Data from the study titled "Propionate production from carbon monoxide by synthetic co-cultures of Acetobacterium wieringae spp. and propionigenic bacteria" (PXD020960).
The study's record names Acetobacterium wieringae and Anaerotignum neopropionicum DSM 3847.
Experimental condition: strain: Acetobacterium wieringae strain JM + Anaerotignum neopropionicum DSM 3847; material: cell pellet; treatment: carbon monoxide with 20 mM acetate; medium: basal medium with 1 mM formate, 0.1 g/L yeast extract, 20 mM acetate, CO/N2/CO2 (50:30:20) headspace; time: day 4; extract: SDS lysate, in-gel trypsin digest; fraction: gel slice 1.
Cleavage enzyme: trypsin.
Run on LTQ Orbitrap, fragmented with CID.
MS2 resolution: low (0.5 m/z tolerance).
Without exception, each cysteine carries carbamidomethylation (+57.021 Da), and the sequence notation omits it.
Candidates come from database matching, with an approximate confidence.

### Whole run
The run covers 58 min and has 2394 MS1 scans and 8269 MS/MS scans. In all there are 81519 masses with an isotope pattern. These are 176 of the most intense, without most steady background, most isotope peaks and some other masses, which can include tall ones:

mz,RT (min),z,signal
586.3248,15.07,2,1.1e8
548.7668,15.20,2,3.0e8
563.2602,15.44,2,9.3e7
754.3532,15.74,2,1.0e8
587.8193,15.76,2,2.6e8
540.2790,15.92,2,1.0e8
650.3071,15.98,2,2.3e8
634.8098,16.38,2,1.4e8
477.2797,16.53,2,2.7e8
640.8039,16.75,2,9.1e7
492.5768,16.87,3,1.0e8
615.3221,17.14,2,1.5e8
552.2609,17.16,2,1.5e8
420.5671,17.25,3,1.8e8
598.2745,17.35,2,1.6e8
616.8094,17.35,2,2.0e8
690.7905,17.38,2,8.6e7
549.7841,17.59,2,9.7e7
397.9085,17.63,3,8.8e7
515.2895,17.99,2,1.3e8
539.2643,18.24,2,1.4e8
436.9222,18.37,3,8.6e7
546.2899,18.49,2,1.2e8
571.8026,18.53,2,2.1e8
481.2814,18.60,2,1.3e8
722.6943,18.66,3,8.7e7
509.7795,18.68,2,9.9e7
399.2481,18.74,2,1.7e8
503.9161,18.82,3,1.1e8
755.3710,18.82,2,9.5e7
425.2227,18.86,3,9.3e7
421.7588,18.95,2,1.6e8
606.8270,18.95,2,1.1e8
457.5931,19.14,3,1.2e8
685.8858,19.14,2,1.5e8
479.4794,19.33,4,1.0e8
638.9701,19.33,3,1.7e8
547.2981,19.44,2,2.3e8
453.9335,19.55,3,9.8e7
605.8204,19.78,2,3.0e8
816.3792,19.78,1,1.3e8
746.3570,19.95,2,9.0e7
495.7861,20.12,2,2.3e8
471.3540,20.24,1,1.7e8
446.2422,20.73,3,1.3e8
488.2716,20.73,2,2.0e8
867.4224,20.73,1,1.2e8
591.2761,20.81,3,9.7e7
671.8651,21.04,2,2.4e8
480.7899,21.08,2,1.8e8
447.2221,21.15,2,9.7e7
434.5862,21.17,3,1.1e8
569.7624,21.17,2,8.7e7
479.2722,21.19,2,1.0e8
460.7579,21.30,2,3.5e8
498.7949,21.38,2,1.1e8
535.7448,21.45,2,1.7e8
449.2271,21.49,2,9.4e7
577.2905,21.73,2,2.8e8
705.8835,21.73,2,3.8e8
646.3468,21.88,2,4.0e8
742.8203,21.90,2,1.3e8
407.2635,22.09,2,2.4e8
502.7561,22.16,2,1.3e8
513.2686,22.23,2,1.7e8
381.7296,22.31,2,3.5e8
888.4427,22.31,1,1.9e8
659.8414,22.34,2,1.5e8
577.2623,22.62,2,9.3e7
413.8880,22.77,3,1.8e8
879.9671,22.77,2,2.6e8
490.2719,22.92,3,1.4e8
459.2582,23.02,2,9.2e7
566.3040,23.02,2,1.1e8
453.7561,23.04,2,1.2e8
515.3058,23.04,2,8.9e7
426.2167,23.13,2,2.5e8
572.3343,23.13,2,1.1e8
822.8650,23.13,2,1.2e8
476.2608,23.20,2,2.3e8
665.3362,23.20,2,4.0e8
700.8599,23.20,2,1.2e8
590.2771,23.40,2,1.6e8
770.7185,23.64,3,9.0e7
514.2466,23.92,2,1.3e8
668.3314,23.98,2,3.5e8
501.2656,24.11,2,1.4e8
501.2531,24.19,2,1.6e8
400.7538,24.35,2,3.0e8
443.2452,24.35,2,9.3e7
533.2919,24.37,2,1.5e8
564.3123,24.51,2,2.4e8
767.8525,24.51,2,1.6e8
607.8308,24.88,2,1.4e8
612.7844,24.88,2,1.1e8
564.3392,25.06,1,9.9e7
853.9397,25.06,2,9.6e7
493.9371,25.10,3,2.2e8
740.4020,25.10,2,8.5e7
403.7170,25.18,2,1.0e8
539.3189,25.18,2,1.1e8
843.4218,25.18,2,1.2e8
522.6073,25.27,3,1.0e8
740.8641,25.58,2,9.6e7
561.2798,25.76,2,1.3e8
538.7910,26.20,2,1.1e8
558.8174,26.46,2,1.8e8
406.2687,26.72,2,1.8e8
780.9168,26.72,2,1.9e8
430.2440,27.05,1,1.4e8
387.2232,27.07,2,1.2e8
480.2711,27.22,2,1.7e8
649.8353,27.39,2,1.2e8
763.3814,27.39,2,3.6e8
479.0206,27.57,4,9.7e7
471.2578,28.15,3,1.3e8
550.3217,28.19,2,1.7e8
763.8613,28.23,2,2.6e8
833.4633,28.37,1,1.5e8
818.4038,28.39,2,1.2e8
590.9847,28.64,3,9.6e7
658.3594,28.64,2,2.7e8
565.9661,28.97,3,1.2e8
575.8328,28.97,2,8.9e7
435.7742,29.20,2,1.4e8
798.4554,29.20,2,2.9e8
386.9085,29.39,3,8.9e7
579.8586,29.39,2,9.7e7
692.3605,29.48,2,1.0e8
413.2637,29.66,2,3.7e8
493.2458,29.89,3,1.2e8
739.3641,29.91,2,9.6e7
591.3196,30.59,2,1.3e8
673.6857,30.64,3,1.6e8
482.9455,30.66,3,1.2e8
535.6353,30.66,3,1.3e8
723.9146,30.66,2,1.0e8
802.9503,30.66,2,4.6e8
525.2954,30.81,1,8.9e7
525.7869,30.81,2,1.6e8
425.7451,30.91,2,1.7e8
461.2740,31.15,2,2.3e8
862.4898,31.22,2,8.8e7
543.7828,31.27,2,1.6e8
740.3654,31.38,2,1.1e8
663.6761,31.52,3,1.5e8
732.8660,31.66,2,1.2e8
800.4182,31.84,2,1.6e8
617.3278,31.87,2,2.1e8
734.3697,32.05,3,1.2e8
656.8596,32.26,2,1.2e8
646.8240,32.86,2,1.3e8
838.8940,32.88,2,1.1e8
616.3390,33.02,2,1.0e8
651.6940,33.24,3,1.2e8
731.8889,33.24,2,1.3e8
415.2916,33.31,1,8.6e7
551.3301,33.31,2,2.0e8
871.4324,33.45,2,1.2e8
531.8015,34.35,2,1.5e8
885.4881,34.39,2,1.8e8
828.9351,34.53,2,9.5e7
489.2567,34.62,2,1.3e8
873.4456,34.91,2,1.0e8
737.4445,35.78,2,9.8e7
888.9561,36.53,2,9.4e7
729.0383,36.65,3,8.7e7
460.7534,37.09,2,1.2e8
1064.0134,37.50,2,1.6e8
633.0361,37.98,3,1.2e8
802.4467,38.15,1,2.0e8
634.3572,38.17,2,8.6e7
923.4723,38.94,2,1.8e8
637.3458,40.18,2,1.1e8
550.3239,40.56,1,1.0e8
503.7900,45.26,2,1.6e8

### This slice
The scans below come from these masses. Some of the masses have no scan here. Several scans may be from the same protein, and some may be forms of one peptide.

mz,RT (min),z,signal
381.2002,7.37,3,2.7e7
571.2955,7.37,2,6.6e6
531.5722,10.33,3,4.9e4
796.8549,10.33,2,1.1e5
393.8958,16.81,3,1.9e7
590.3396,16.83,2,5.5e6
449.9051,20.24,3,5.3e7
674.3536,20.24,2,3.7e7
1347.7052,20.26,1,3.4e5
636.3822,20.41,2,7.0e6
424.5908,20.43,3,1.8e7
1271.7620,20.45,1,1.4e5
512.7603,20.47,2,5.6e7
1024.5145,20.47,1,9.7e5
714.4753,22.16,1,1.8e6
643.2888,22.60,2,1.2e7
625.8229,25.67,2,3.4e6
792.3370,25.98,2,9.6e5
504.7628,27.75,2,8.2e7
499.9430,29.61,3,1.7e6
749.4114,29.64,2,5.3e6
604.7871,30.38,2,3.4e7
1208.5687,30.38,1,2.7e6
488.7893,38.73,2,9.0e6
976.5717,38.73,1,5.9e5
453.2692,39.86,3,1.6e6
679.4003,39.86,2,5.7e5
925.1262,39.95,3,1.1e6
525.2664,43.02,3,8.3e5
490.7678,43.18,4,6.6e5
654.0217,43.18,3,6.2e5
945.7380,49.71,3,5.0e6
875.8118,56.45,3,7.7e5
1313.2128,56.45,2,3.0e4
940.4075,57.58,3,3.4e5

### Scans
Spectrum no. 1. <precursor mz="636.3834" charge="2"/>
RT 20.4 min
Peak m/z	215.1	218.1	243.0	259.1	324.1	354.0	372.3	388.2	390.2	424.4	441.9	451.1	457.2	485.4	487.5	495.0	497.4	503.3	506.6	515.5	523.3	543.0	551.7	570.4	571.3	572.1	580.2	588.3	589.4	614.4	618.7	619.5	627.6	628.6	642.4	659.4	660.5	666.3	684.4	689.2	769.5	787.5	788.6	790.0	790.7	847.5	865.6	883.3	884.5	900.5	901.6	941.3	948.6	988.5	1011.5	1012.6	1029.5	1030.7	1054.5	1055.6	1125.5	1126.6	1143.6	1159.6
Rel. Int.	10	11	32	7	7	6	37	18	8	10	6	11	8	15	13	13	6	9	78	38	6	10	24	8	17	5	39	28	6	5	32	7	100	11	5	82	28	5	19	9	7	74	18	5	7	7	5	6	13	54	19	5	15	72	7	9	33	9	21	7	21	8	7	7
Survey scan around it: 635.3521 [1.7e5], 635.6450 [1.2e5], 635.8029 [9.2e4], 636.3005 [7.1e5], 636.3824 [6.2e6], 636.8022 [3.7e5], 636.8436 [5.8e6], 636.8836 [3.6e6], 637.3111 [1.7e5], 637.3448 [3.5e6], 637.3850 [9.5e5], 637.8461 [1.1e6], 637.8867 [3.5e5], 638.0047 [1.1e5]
Top hit: IEELKATVGIAK (confidence 99%)
Ion assignments: 215.1 -> a2 | 218.1 -> y2 | 243.0 -> b2 | 354.0 -> b3-H2O | 372.3 -> b3 | 388.2 -> y4 | 451.1 -> y9++ | 457.2 -> a4 | 485.4 -> b4 | 487.5 -> y5 | 515.5 -> y10++ | 570.4 -> y6-H2O | 580.2 -> y11++ | 588.3 -> y6 | 589.4 -> y6 13C | 627.6 -> p-H2O++ | 642.4 -> y7-NH3 | 659.4 -> y7 | 660.5 -> y7 13C | 666.3 -> b6-H2O | 684.4 -> b6 | 769.5 -> y8-H2O | 787.5 -> y8 | 788.6 -> y8 13C | 884.5 -> b8 | 900.5 -> y9 | 901.6 -> y9 13C | 1011.5 -> y10-H2O | 1012.6 -> y10-NH3 | 1029.5 -> y10 | 1030.7 -> y10 13C | 1054.5 -> b10 | 1055.6 -> b10 13C | 1125.5 -> b11 | 1126.6 -> b11 13C

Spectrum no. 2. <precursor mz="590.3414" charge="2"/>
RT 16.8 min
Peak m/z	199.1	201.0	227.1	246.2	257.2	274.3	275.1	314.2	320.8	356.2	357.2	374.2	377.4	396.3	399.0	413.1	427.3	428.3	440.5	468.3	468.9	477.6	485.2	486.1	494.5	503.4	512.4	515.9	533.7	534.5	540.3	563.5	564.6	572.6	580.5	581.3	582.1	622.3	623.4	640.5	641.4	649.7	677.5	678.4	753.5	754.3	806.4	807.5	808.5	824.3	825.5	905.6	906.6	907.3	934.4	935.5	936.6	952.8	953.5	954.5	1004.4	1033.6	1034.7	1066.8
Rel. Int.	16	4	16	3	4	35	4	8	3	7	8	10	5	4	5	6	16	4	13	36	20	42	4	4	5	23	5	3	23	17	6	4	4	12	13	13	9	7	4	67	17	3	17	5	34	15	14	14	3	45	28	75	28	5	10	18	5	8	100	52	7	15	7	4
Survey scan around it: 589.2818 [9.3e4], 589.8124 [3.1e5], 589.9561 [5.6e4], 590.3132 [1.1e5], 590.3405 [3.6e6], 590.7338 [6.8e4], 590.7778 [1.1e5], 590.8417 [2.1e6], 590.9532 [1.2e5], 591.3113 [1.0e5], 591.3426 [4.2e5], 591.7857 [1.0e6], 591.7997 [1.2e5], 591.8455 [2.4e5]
Top hit: IIEAIHEQVK (confidence 99%)
Ion assignments: 199.1 -> a2 | 227.1 -> b2 | 246.2 -> y2 | 320.8 -> y5++ | 357.2 -> y3-NH3 | 374.2 -> y3 | 377.4 -> y6++ | 427.3 -> b4 | 428.3 -> b4 13C | 477.6 -> y8++ | 485.2 -> y4-H2O | 503.4 -> y4 | 512.4 -> a5 | 533.7 -> y9++ | 540.3 -> b5 | 622.3 -> y5-H2O | 640.5 -> y5 | 641.4 -> y5 13C | 677.5 -> b6 | 678.4 -> b6 13C | 753.5 -> y6 | 754.3 -> y6 13C | 806.4 -> b7 | 824.3 -> y7 | 825.5 -> y7 13C | 934.4 -> b8 | 935.5 -> y8-H2O | 953.5 -> y8 | 954.5 -> y8 13C | 1033.6 -> b9 | 1034.7 -> b9 13C | 1066.8 -> y9

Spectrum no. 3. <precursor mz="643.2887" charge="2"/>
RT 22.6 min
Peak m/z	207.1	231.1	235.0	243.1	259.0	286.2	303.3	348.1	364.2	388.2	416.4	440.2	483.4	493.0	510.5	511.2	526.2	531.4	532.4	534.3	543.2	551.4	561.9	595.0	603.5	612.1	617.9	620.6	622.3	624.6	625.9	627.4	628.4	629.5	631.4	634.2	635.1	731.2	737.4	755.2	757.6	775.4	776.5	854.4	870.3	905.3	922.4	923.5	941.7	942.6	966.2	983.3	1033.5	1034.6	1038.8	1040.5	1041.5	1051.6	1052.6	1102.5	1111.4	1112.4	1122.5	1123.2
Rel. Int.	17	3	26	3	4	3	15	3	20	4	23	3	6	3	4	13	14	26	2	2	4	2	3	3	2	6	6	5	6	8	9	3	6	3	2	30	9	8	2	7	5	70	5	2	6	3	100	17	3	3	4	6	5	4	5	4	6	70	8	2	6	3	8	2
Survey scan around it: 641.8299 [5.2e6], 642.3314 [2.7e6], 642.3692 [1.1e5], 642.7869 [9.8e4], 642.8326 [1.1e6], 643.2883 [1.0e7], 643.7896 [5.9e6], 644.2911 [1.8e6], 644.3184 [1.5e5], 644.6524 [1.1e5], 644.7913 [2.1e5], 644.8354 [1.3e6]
Top hit: YAEFEDDIQR (confidence 99%)
Ion assignments: 207.1 -> a2 | 235.0 -> b2 | 286.2 -> y2-NH3 | 303.3 -> y2 | 364.2 -> b3 | 416.4 -> y3 | 511.2 -> b4 | 526.2 -> y8++ | 531.4 -> y4 | 532.4 -> y4 13C | 622.3 -> b5-H2O | 628.4 -> y5-H2O | 629.5 -> y5-H2O 13C | 634.2 -> p-H2O++ | 737.4 -> b6-H2O | 755.2 -> b6 | 775.4 -> y6 | 776.5 -> y6 13C | 870.3 -> b7 | 922.4 -> y7 | 923.5 -> y7 13C | 983.3 -> b8 | 1033.5 -> y8-H2O | 1034.6 -> y8-H2O 13C | 1051.6 -> y8 | 1052.6 -> y8 13C | 1111.4 -> b9 | 1112.4 -> b9 13C | 1122.5 -> y9

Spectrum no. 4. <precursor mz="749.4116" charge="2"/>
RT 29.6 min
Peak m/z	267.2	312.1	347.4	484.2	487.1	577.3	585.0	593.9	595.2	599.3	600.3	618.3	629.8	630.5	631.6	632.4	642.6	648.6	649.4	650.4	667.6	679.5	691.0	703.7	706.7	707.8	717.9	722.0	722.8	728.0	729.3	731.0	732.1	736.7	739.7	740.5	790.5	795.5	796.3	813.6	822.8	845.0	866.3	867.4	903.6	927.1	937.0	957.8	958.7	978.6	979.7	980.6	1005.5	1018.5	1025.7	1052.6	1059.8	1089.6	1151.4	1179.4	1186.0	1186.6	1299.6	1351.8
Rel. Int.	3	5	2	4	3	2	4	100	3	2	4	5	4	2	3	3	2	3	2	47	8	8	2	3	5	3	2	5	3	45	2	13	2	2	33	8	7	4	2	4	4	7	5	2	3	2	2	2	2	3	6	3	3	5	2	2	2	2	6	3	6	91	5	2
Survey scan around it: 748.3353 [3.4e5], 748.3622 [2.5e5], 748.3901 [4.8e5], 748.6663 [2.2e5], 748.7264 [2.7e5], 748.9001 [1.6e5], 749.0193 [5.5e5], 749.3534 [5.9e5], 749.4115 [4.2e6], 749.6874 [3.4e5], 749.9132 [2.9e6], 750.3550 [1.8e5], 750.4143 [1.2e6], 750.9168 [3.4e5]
Top hit: VVIPADLSQEVAEK (confidence 99%)
Ion assignments: 312.1 -> b3 | 347.4 -> y3 | 577.3 -> b6-H2O | 593.9 -> y11++ | 595.2 -> b6 | 650.4 -> y12++ | 790.5 -> y7 | 795.5 -> b8 | 796.3 -> b8 13C | 1018.5 -> y9 | 1052.6 -> b10 | 1089.6 -> y10 | 1186.6 -> y11 | 1299.6 -> y12 | 1351.8 -> b13

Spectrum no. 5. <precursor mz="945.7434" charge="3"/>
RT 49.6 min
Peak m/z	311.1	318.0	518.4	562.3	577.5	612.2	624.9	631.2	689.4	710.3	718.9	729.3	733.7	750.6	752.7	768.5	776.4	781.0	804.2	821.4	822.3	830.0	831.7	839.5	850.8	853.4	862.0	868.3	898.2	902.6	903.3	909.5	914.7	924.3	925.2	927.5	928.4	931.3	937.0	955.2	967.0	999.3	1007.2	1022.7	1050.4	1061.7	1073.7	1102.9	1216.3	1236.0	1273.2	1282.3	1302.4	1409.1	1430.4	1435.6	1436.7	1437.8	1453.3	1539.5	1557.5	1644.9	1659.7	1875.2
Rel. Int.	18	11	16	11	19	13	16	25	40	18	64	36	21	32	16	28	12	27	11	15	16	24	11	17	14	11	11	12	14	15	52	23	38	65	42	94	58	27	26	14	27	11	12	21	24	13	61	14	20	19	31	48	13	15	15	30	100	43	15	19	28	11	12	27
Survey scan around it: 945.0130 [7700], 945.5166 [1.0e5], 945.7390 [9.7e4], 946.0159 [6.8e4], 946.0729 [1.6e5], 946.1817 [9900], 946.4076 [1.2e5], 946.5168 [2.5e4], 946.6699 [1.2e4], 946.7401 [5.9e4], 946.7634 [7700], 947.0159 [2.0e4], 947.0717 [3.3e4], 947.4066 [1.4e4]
Top hit: SFLDLLDVM(ox)CEEAFDDQCTGSNPR (confidence 90%)
Ion assignments: 631.2 -> y6 | 689.4 -> b6 | 776.4 -> a7 | 804.2 -> b7 | 903.3 -> b8 | 967.0 -> y16++ | 1007.2 -> y17-H2O++ | 1022.7 -> b17++ | 1050.4 -> b9 | 1073.7 -> y18++ | 1102.9 -> b18++ | 1282.3 -> b22++ | 1539.5 -> b13

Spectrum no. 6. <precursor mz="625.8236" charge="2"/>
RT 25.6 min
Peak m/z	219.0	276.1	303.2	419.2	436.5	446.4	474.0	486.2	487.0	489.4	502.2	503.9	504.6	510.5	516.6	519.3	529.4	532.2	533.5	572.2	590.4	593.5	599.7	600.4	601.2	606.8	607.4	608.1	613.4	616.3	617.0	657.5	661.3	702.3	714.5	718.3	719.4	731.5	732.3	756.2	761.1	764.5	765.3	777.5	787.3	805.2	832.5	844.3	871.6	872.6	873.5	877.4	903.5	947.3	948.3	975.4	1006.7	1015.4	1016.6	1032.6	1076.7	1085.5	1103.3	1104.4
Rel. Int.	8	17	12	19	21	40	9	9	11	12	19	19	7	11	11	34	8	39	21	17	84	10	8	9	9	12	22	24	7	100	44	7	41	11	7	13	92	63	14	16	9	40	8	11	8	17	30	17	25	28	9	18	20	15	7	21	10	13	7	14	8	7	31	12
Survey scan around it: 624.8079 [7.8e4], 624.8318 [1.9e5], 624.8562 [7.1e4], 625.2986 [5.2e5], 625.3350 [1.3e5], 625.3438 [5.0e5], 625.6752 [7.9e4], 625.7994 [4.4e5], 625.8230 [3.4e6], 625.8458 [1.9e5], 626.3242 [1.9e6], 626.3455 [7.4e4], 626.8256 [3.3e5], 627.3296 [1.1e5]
Top hit: AFEAIEGSGLTR (confidence 99%)
Ion assignments: 219.0 -> b2 | 276.1 -> y2 | 419.2 -> b4 | 446.4 -> y4 | 532.2 -> b5 | 533.5 -> y5 | 590.4 -> y6 | 616.3 -> p-H2O++ | 661.3 -> b6 | 702.3 -> y7-NH3 | 718.3 -> b7 | 719.4 -> y7 | 787.3 -> b8-H2O | 805.2 -> b8 | 832.5 -> y8 | 844.3 -> b9-H2O | 903.5 -> y9 | 975.4 -> b10 | 1032.6 -> y10 | 1076.7 -> b11

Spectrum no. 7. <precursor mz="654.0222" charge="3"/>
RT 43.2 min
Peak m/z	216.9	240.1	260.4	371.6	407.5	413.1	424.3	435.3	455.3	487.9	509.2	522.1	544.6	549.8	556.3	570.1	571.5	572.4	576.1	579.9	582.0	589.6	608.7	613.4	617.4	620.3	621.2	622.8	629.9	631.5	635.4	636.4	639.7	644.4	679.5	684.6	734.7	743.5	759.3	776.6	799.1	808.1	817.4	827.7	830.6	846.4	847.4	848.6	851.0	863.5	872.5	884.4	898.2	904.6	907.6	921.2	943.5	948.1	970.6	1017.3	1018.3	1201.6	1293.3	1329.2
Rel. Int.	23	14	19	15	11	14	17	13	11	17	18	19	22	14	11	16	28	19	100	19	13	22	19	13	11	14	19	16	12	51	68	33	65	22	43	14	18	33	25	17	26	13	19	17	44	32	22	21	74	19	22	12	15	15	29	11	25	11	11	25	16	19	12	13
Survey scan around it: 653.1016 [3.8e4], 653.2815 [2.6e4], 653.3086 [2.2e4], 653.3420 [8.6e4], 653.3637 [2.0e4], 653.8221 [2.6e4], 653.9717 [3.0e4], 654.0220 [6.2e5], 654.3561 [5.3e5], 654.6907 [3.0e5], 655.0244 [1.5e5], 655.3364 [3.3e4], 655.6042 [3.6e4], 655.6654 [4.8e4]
Top hit: TDEEKVDSLIAKIEELK (confidence 99%)
Ion assignments: 216.9 -> b2 | 509.2 -> b9++ | 582.0 -> y15+++ | 629.9 -> y11++ | 631.5 -> y5 | 679.5 -> y12++ | 743.5 -> y13++ | 759.3 -> y6 | 808.1 -> y14++ | 817.4 -> b7 | 830.6 -> y7 | 851.0 -> b15++ | 872.5 -> y15++ | 907.6 -> b16++ | 943.5 -> y8 | 1017.3 -> b9 | 1018.3 -> b9 13C | 1201.6 -> b11

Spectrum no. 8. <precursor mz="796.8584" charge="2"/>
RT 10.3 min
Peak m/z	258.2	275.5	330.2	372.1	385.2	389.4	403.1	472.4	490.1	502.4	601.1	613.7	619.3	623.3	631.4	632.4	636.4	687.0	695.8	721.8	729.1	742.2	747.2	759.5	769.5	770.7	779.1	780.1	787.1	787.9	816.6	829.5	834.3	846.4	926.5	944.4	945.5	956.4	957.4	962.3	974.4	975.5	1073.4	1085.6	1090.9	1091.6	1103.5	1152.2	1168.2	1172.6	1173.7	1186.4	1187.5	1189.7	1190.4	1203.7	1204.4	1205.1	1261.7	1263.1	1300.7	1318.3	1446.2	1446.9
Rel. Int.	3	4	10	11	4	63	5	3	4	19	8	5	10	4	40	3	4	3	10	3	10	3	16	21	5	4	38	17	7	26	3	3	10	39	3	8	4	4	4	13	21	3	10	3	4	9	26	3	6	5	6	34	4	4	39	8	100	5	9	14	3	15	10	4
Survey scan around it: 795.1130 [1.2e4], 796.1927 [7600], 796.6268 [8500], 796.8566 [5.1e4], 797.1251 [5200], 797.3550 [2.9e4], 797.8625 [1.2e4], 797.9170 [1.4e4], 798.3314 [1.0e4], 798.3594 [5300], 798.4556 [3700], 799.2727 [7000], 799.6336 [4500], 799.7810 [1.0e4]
Top hit: DSEASEQSQEINQK (confidence 99%)
Ion assignments: 258.2 -> y2-NH3 | 372.1 -> y3-NH3 | 385.2 -> b4-H2O | 389.4 -> y3 | 403.1 -> b4 | 490.1 -> b5 | 502.4 -> y4 | 601.1 -> b6-H2O | 619.3 -> b6 | 631.4 -> y5 or y11++ | 695.8 -> y12++ | 729.1 -> b7-H2O | 747.2 -> b7 | 759.5 -> y6 | 787.9 -> p-H2O++ | 834.3 -> b8 | 846.4 -> y7 | 944.4 -> b9-H2O | 945.5 -> b9-H2O 13C | 956.4 -> y8-H2O | 957.4 -> y8-NH3 | 962.3 -> b9 | 974.4 -> y8 | 975.5 -> y8 13C | 1073.4 -> b10-H2O | 1085.6 -> y9-H2O | 1091.6 -> b10 | 1103.5 -> y9 | 1172.6 -> y10-H2O | 1186.4 -> b11-H2O | 1190.4 -> y10 | 1204.4 -> b11 | 1261.7 -> y11 | 1318.3 -> b12

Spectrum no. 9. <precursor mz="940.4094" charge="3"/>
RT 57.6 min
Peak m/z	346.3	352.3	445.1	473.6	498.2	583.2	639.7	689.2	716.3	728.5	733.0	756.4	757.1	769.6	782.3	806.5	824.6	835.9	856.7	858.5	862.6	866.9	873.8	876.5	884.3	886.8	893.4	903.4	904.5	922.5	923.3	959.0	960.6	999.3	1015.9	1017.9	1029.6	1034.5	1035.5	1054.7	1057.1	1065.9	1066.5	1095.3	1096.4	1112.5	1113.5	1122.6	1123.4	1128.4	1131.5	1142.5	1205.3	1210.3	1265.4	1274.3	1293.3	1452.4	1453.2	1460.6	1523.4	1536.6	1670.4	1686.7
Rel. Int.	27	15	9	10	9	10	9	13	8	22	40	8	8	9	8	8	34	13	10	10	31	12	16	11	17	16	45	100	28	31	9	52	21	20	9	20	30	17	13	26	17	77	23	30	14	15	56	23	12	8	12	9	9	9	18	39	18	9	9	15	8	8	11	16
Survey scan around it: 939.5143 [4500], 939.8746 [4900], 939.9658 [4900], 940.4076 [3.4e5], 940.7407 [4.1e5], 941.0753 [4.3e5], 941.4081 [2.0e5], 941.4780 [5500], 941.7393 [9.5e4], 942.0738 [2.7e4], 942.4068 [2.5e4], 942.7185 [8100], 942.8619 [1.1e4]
Against scan 5, this peptide measures about 16.00 Da lighter. The peaks in common include scan 5's b6 and b8. Moved by the same mass, divided by the ion's charge: that scan's b13 to 1523.4, b18++ to 1095.3, b22++ to 1274.3, y16++ to 959.0, y18++ to 1065.9.
Top hit: SFLDLLDVMCEEAFDDQCTGSNPR (confidence 90%)
Ion assignments: 445.1 -> b4-H2O | 689.2 -> b6 | 835.9 -> b14++ | 884.3 -> b15-H2O++ or y15-H2O++ | 893.4 -> y15++ or b15++ | 903.4 -> b8 | 904.5 -> b8 13C | 959.0 -> y16++ | 1034.5 -> y9 or b9 | 1057.1 -> y18-H2O++ | 1065.9 -> y18++ | 1095.3 -> b18++ | 1113.5 -> y19-H2O++ | 1122.6 -> y19++ | 1131.5 -> y10-H2O | 1274.3 -> b22++ | 1293.3 -> y22++ | 1452.4 -> b12 | 1453.2 -> b12 13C | 1523.4 -> b13

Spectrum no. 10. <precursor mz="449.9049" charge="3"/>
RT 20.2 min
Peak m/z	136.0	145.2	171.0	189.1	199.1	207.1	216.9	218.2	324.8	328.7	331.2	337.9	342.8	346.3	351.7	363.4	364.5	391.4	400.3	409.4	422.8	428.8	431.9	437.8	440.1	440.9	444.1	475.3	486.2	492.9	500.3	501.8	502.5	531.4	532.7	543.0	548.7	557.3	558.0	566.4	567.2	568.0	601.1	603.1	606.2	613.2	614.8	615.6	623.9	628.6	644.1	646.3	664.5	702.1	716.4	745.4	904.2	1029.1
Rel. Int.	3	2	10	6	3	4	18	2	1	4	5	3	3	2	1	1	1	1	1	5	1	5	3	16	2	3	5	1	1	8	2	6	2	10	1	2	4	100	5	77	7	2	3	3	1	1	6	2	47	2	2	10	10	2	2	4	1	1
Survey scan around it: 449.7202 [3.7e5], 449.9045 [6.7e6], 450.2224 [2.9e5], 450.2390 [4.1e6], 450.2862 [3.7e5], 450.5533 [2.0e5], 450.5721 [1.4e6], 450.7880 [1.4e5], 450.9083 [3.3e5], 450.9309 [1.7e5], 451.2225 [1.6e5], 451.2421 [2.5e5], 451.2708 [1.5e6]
Against scan 7, the neutral mass is about 612.35 Da lighter. Shared peaks include scan 7's b2. Shifted by that mass, divided by the ion's charge: scan 7's y8 to 331.2 (y3 here), y14++ to 501.8 (y9++ here), y15++ to 566.4 (y10++ here).
Top hit: TDEEKVDSLIAK (confidence 99%)
Ion assignments: 189.1 -> a2 | 216.9 -> b2 | 331.2 -> y3 | 342.8 -> b6-H2O++ | 409.4 -> b7++ | 492.9 -> y9-H2O++ | 500.3 -> b9-H2O++ | 501.8 -> y9++ | 531.4 -> y5 | 566.4 -> y10++ | 603.1 -> b5 | 614.8 -> y11-H2O++ | 623.9 -> y11++ | 646.3 -> y6 | 745.4 -> y7

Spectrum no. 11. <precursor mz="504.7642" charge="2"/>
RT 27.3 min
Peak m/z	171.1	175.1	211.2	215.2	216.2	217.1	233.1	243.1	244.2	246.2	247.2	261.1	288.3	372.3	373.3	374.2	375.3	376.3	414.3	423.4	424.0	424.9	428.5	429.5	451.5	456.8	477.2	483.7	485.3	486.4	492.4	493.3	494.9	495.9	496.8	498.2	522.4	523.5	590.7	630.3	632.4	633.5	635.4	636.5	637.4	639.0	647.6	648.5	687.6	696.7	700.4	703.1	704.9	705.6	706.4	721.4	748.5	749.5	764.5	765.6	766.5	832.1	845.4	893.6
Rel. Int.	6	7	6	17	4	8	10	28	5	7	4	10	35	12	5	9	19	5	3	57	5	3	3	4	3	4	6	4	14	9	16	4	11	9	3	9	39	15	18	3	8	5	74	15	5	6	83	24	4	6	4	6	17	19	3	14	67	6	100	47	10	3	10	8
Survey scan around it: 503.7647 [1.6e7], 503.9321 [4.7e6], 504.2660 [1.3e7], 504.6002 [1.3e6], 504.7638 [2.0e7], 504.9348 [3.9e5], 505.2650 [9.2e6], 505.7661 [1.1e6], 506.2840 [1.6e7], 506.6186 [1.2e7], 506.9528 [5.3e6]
Top hit: YPLMSEIR (confidence 95%)
Ion assignments: 175.1 -> y1 | 233.1 -> a2 | 261.1 -> b2 | 288.3 -> y2 | 374.2 -> b3 | 423.4 -> y7++ | 635.4 -> y5 | 636.5 -> y5 13C | 721.4 -> b6 | 748.5 -> y6 | 749.5 -> y6 13C | 845.4 -> y7

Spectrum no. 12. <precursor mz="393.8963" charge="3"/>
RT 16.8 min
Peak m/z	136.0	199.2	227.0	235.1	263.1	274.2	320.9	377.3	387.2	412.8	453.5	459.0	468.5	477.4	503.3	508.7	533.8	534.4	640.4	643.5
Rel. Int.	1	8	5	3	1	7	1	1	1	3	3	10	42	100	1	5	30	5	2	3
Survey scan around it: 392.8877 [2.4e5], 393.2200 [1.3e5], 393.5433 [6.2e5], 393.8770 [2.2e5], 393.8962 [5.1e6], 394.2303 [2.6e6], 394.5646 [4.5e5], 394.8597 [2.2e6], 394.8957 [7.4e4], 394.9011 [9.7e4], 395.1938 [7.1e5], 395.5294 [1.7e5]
Same neutral mass as scan 2, in a different charge state and at about the same time. Recurring here: scan 2's b2, y4, y5, y8++ and y9++.
Top hit: IIEAIHEQVK (confidence 99%)
Ion assignments: 199.2 -> a2 | 227.0 -> b2 | 412.8 -> y7++ | 459.0 -> b8-H2O++ | 477.4 -> y8++ | 503.3 -> y4 | 533.8 -> y9++ | 640.4 -> y5

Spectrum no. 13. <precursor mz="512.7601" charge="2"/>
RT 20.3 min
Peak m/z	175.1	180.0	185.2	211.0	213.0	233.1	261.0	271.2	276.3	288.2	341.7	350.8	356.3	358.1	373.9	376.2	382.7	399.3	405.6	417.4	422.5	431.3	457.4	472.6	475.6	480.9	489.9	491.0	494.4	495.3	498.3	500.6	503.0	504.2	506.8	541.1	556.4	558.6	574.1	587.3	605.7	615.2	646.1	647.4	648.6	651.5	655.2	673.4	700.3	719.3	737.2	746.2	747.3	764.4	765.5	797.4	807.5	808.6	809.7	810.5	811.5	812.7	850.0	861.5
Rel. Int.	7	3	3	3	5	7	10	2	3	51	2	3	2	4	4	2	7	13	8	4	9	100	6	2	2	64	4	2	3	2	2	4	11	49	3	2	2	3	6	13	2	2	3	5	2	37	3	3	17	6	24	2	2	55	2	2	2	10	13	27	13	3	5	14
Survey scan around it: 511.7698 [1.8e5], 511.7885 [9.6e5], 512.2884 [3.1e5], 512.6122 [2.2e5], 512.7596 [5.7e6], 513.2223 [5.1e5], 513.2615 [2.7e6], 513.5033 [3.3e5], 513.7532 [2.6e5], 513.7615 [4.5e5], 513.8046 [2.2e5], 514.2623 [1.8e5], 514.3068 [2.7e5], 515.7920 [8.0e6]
Relative to scan 11, the neutral mass is about 15.99 Da heavier. Shared peaks include that scan's b2, y1 and y2. Moved by the same mass, divided by the ion's charge: scan 11's y5 to 651.5, y6 to 764.4, y7 to 861.5, y7++ to 431.3.
Top hit: YPLM(ox)SEIR (confidence 99%)
Ion assignments: 175.1 -> y1 | 233.1 -> a2 | 261.0 -> b2 | 271.2 -> y2-NH3 | 288.2 -> y2 | 417.4 -> y3 | 431.3 -> y7++ | 504.2 -> y4 | 651.5 -> y5 | 719.3 -> b6-H2O | 747.3 -> y6-NH3 | 764.4 -> y6 | 765.5 -> y6 13C | 861.5 -> y7

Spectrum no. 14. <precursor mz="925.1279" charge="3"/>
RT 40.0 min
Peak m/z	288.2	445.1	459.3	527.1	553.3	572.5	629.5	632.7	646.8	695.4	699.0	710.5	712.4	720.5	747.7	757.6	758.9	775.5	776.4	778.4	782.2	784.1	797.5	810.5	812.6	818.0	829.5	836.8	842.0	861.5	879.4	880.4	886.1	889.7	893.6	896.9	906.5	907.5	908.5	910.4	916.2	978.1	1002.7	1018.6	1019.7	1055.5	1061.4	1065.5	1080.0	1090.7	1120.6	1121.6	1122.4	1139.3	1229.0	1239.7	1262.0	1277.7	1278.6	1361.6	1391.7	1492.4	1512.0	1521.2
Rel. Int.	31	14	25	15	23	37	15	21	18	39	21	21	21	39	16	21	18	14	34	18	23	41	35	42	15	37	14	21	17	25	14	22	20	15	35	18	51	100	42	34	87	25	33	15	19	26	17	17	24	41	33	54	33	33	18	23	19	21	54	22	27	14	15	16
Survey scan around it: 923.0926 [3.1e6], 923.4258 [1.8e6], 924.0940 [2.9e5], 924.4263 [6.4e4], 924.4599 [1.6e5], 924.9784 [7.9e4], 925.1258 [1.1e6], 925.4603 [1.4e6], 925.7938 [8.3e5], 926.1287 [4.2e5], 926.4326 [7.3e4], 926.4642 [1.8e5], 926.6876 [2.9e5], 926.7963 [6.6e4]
Top hit: not identified

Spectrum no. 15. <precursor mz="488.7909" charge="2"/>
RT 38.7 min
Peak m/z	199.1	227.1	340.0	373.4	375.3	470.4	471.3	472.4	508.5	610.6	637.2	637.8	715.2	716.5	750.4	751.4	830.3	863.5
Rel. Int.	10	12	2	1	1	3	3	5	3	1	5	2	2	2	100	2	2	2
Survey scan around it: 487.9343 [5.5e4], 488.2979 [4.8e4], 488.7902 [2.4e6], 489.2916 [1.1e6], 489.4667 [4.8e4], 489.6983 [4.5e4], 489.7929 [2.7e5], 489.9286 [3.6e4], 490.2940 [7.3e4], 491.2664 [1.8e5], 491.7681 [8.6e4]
Top hit: LILEDFVK (confidence 99%)
Ion assignments: 199.1 -> a2 | 227.1 -> b2 | 637.2 -> y5 | 750.4 -> y6 | 751.4 -> y6 13C | 830.3 -> b7

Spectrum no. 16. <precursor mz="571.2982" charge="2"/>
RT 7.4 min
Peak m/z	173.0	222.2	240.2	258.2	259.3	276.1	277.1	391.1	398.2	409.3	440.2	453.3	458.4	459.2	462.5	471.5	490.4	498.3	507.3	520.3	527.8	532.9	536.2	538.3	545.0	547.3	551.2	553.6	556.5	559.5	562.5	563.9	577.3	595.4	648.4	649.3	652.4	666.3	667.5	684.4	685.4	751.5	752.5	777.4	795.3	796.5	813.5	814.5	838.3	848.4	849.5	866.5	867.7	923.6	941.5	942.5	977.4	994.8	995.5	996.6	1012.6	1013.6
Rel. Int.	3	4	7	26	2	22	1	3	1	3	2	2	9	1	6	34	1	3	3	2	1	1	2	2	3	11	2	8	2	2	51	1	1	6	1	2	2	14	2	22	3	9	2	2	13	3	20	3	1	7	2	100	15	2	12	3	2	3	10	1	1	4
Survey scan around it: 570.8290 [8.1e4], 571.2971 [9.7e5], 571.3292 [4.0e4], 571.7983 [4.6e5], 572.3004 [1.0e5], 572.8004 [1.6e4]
Top hit: SIKEHGVDEK (confidence 99%)
Ion assignments: 258.2 -> y2-H2O | 276.1 -> y2 | 391.1 -> y3 | 440.2 -> b4-H2O | 458.4 -> b4 | 459.2 -> b4 13C | 471.5 -> y8++ | 547.3 -> y5 | 562.5 -> p-H2O++ | 595.4 -> b5 | 652.4 -> b6 | 666.3 -> y6-H2O | 667.5 -> y6-H2O 13C | 684.4 -> y6 | 685.4 -> y6 13C | 751.5 -> b7 | 752.5 -> b7 13C | 795.3 -> y7-H2O | 813.5 -> y7 | 814.5 -> y7 13C | 848.4 -> b8-H2O | 866.5 -> b8 | 867.7 -> b8 13C | 923.6 -> y8-H2O | 941.5 -> y8 | 942.5 -> y8 13C | 995.5 -> b9 | 996.6 -> b9 13C

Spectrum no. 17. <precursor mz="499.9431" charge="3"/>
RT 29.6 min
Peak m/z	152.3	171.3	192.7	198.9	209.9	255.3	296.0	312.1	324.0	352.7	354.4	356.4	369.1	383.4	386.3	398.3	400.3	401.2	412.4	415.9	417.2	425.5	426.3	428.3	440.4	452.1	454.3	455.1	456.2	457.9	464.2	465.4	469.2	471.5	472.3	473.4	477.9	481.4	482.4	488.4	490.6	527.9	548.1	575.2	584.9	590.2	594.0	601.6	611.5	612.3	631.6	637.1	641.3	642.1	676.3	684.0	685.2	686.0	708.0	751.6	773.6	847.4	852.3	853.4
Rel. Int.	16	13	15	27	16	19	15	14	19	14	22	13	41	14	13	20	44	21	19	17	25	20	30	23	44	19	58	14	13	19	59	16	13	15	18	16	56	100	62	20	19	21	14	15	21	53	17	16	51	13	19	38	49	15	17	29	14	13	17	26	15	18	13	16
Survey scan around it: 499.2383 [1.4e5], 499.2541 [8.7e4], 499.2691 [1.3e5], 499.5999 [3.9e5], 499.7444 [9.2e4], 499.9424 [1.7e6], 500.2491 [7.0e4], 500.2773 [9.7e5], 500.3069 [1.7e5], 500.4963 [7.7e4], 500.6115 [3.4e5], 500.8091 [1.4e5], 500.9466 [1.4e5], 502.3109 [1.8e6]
Top hit: VVIPADLSQEVAEK (confidence 90%)
Ion assignments: 312.1 -> b3 | 398.3 -> b8++ | 575.2 -> y5 | 594.0 -> y11++ | 676.3 -> b13++

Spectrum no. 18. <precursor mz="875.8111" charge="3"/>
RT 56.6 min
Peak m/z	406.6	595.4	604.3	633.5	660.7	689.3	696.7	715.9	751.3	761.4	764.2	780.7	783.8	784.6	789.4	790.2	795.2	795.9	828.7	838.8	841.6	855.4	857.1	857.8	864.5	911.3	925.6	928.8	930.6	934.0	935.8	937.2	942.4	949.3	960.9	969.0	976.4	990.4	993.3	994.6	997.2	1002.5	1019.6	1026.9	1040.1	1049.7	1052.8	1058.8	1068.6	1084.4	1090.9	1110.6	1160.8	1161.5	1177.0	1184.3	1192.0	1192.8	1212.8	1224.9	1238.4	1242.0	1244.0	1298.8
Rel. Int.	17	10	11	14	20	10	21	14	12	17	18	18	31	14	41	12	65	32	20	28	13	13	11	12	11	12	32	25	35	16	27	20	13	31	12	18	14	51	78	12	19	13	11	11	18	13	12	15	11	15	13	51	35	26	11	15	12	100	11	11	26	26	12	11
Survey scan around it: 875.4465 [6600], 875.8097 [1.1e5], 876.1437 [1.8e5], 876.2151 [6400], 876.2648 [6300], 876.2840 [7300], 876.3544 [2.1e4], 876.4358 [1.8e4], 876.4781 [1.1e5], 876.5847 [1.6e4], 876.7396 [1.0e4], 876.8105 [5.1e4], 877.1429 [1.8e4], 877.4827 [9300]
Top hit: AAVPGGGGAAALVGAVGTALAGM(ox)VGNLTTGK (confidence 90%)
Ion assignments: 633.5 -> y6 | 689.3 -> b18++ | 789.4 -> y8 | 993.3 -> y10 | 994.6 -> y22++ | 997.2 -> b25++ | 1049.7 -> b14 or y24-H2O++ | 1058.8 -> y24++ | 1110.6 -> b27++ | 1160.8 -> b28++ | 1192.8 -> y28++ | 1242.0 -> y29++

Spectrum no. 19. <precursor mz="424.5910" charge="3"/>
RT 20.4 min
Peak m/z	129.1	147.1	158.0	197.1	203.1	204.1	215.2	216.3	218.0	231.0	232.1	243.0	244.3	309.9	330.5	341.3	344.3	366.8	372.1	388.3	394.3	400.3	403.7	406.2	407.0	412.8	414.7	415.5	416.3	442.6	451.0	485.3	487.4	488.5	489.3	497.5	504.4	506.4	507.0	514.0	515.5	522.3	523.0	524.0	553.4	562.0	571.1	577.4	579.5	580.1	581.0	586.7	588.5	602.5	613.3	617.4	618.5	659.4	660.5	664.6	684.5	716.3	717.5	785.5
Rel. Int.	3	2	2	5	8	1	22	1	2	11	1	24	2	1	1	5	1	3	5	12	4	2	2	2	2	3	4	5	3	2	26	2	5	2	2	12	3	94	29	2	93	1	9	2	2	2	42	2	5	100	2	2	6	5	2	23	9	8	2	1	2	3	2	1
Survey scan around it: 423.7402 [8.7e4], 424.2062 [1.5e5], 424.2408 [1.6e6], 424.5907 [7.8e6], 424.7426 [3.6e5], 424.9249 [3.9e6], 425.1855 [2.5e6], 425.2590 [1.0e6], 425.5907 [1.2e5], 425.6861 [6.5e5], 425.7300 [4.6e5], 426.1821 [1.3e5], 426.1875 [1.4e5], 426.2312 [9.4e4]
The same neutral mass as scan 1, in a different charge state and at about the same time. Shared peaks include scan 1's b6, y4, y5, y6, y7, y9++, y10++ and y11++.
Top hit: IEELKATVGIAK (confidence 99%)
Ion assignments: 129.1 -> y1-H2O | 215.2 -> a2 | 243.0 -> b2 | 244.3 -> y5++ | 372.1 -> b3 | 388.3 -> y4 | 394.3 -> y8++ | 451.0 -> y9++ | 485.3 -> b4 | 487.4 -> y5 | 488.5 -> y5 13C | 506.4 -> y10-H2O++ | 515.5 -> y10++ | 571.1 -> y11-H2O++ | 580.1 -> y11++ | 588.5 -> y6 | 613.3 -> b5 | 659.4 -> y7 | 660.5 -> y7 13C | 684.5 -> b6

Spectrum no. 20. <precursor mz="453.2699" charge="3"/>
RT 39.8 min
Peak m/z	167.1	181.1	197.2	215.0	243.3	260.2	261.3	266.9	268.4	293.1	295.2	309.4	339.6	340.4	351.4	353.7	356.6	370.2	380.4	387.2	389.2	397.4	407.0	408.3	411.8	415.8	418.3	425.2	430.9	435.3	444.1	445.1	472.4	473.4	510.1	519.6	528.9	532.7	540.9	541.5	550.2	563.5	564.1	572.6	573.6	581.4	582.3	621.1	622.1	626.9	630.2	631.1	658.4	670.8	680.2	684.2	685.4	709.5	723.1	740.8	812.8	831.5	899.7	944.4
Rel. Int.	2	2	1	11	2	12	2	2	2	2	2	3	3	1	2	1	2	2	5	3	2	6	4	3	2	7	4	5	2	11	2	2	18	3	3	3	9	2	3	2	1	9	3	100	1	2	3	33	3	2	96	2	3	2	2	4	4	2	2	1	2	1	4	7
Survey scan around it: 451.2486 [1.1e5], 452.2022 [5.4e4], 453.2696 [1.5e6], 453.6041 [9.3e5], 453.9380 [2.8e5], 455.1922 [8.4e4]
Top hit: VDSLIAKIEELK (confidence 99%)
Ion assignments: 215.0 -> b2 | 243.3 -> y2-NH3 | 260.2 -> y2 | 380.4 -> y6++ | 415.8 -> y7++ | 472.4 -> y8++ | 528.9 -> y9++ | 563.5 -> y10-H2O++ | 572.6 -> y10++ | 621.1 -> y11-H2O++ | 630.2 -> y11++ | 709.5 -> b7-H2O

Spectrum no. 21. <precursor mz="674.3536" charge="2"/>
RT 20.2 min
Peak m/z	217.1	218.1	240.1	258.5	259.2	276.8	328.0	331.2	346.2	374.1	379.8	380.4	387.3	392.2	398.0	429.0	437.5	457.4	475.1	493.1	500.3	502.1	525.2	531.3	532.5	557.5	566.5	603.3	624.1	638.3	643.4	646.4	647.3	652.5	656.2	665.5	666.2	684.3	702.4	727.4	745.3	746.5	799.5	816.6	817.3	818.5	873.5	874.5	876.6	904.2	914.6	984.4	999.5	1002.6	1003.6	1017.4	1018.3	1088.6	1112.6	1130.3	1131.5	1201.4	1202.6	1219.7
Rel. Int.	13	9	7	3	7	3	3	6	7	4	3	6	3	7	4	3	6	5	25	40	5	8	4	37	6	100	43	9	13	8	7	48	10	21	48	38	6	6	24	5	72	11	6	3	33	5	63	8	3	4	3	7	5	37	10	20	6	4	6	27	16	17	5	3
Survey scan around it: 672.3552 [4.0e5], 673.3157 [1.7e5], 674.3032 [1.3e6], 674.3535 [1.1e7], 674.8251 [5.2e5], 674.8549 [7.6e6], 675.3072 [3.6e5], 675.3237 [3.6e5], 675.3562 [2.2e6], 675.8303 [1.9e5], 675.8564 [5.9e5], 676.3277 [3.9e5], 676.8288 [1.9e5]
The same neutral mass as scan 10, at another charge and at about the same time. The peaks in common include scan 10's b5, y3, y5, y6, y7, y9++, y10++ and y11++.
Top hit: TDEEKVDSLIAK (confidence 99%)
Ion assignments: 217.1 -> b2 | 328.0 -> b3-H2O | 331.2 -> y3 | 346.2 -> b3 | 437.5 -> y8++ | 475.1 -> b4 | 502.1 -> y9++ | 531.3 -> y5 | 566.5 -> y10++ | 603.3 -> b5 | 624.1 -> y11++ | 646.4 -> y6 | 647.3 -> y6 13C | 665.5 -> p-H2O++ | 684.3 -> b6-H2O | 702.4 -> b6 | 727.4 -> y7-H2O | 745.3 -> y7 | 817.3 -> b7 | 818.5 -> b7 13C | 873.5 -> y8 | 874.5 -> y8 13C | 904.2 -> b8 | 984.4 -> y9-H2O | 999.5 -> b9-H2O | 1002.6 -> y9 | 1003.6 -> y9 13C | 1017.4 -> b9 | 1018.3 -> b9 13C | 1112.6 -> b10-H2O | 1130.3 -> b10 | 1201.4 -> b11

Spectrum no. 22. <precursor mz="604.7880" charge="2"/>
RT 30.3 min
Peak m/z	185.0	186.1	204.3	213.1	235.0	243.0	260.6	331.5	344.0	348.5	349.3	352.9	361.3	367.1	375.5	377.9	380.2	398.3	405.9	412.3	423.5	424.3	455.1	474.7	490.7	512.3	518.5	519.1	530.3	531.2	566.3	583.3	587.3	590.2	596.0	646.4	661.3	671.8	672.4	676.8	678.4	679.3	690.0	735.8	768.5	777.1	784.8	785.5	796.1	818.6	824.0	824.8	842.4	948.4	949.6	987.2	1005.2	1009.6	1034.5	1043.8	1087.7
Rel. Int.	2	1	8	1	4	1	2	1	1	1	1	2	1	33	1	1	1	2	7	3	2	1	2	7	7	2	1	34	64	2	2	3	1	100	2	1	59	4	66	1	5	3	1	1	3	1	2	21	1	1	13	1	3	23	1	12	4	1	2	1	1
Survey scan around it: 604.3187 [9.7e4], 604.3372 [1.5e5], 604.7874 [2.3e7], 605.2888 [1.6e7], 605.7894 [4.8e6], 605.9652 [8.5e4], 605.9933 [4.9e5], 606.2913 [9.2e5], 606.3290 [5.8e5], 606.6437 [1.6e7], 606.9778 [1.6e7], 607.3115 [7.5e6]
Top hit: EMYLAAYYGK (confidence 99%)
Ion assignments: 204.3 -> y2 | 367.1 -> y3 | 474.7 -> y8++ | 512.3 -> y4-H2O | 519.1 -> b4-H2O | 530.3 -> y4 | 531.2 -> y4 13C | 583.3 -> y5-H2O | 590.2 -> b5-H2O | 596.0 -> p-H2O++ | 661.3 -> b6-H2O | 672.4 -> y6 | 768.5 -> y7-NH3 | 785.5 -> y7 | 842.4 -> b7 | 948.4 -> y8 | 987.2 -> b8-H2O | 1034.5 -> a9

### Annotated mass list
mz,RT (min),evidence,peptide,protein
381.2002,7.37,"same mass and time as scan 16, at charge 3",SIKEHGVDEK,adhE
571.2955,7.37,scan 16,SIKEHGVDEK,adhE
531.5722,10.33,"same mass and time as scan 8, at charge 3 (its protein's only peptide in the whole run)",DSEASEQSQEINQK,addA (rests on one peptide)
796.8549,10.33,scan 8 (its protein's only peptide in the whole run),DSEASEQSQEINQK,addA (rests on one peptide)
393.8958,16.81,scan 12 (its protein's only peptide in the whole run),IIEAIHEQVK,Uncharacterized protein (A0A1F2PK20) (rests on one peptide)
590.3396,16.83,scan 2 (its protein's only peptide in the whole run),IIEAIHEQVK,Uncharacterized protein (A0A1F2PK20) (rests on one peptide)
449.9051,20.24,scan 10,TDEEKVDSLIAK,adhE
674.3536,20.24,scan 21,TDEEKVDSLIAK,adhE
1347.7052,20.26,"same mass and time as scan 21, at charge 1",TDEEKVDSLIAK,adhE
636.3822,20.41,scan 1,IEELKATVGIAK,adhE
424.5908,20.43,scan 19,IEELKATVGIAK,adhE
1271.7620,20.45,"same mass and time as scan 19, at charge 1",IEELKATVGIAK,adhE
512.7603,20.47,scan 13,YPLM(ox)SEIR,adhE
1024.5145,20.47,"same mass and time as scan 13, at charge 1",YPLM(ox)SEIR,adhE
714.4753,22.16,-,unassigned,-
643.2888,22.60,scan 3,YAEFEDDIQR,fchA
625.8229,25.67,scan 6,AFEAIEGSGLTR,ddl
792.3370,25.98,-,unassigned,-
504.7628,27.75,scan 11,YPLMSEIR,adhE
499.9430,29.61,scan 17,VVIPADLSQEVAEK,ddl
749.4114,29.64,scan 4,VVIPADLSQEVAEK,ddl
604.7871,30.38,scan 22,EMYLAAYYGK,adhE
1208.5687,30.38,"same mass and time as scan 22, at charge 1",EMYLAAYYGK,adhE
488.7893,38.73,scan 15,LILEDFVK,ddl
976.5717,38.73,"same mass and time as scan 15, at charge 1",LILEDFVK,ddl
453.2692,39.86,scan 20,VDSLIAKIEELK,adhE
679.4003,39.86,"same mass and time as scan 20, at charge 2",VDSLIAKIEELK,adhE
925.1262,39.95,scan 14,unassigned,-
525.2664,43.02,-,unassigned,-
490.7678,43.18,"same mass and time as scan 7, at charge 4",TDEEKVDSLIAKIEELK,adhE
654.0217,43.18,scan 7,TDEEKVDSLIAKIEELK,adhE
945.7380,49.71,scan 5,SFLDLLDVM(ox)CEEAFDDQCTGSNPR,adhE
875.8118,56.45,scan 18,AAVPGGGGAAALVGAVGTALAGM(ox)VGNLTTGK,fchA
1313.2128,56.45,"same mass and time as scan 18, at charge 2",AAVPGGGGAAALVGAVGTALAGM(ox)VGNLTTGK,fchA
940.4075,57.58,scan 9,SFLDLLDVMCEEAFDDQCTGSNPR,adhE

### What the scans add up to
- Scans 1, 5, 7, 9, 10, 11, 13, 16, 19, 20, 21 and 22: 8 peptides of Aldehyde-alcohol dehydrogenase (adhE, A0A136WFY6, Anaerotignum neopropionicum). These scans cover residues 805-880 of its 880 residues.
- Scans 3 and 18: 2 peptides of Cyclodeaminase/cyclohydrolase family protein (fchA, A0A1F2PCK9). These scans cover residues 29-59 and 62-71 of its 219 residues.
- Scans 4, 6, 15 and 17: 3 peptides of D-alanine--D-alanine ligase (ddl, A0A5D0WJS4). These scans cover residues 209-216, 260-273 and 281-292 of its 350 residues.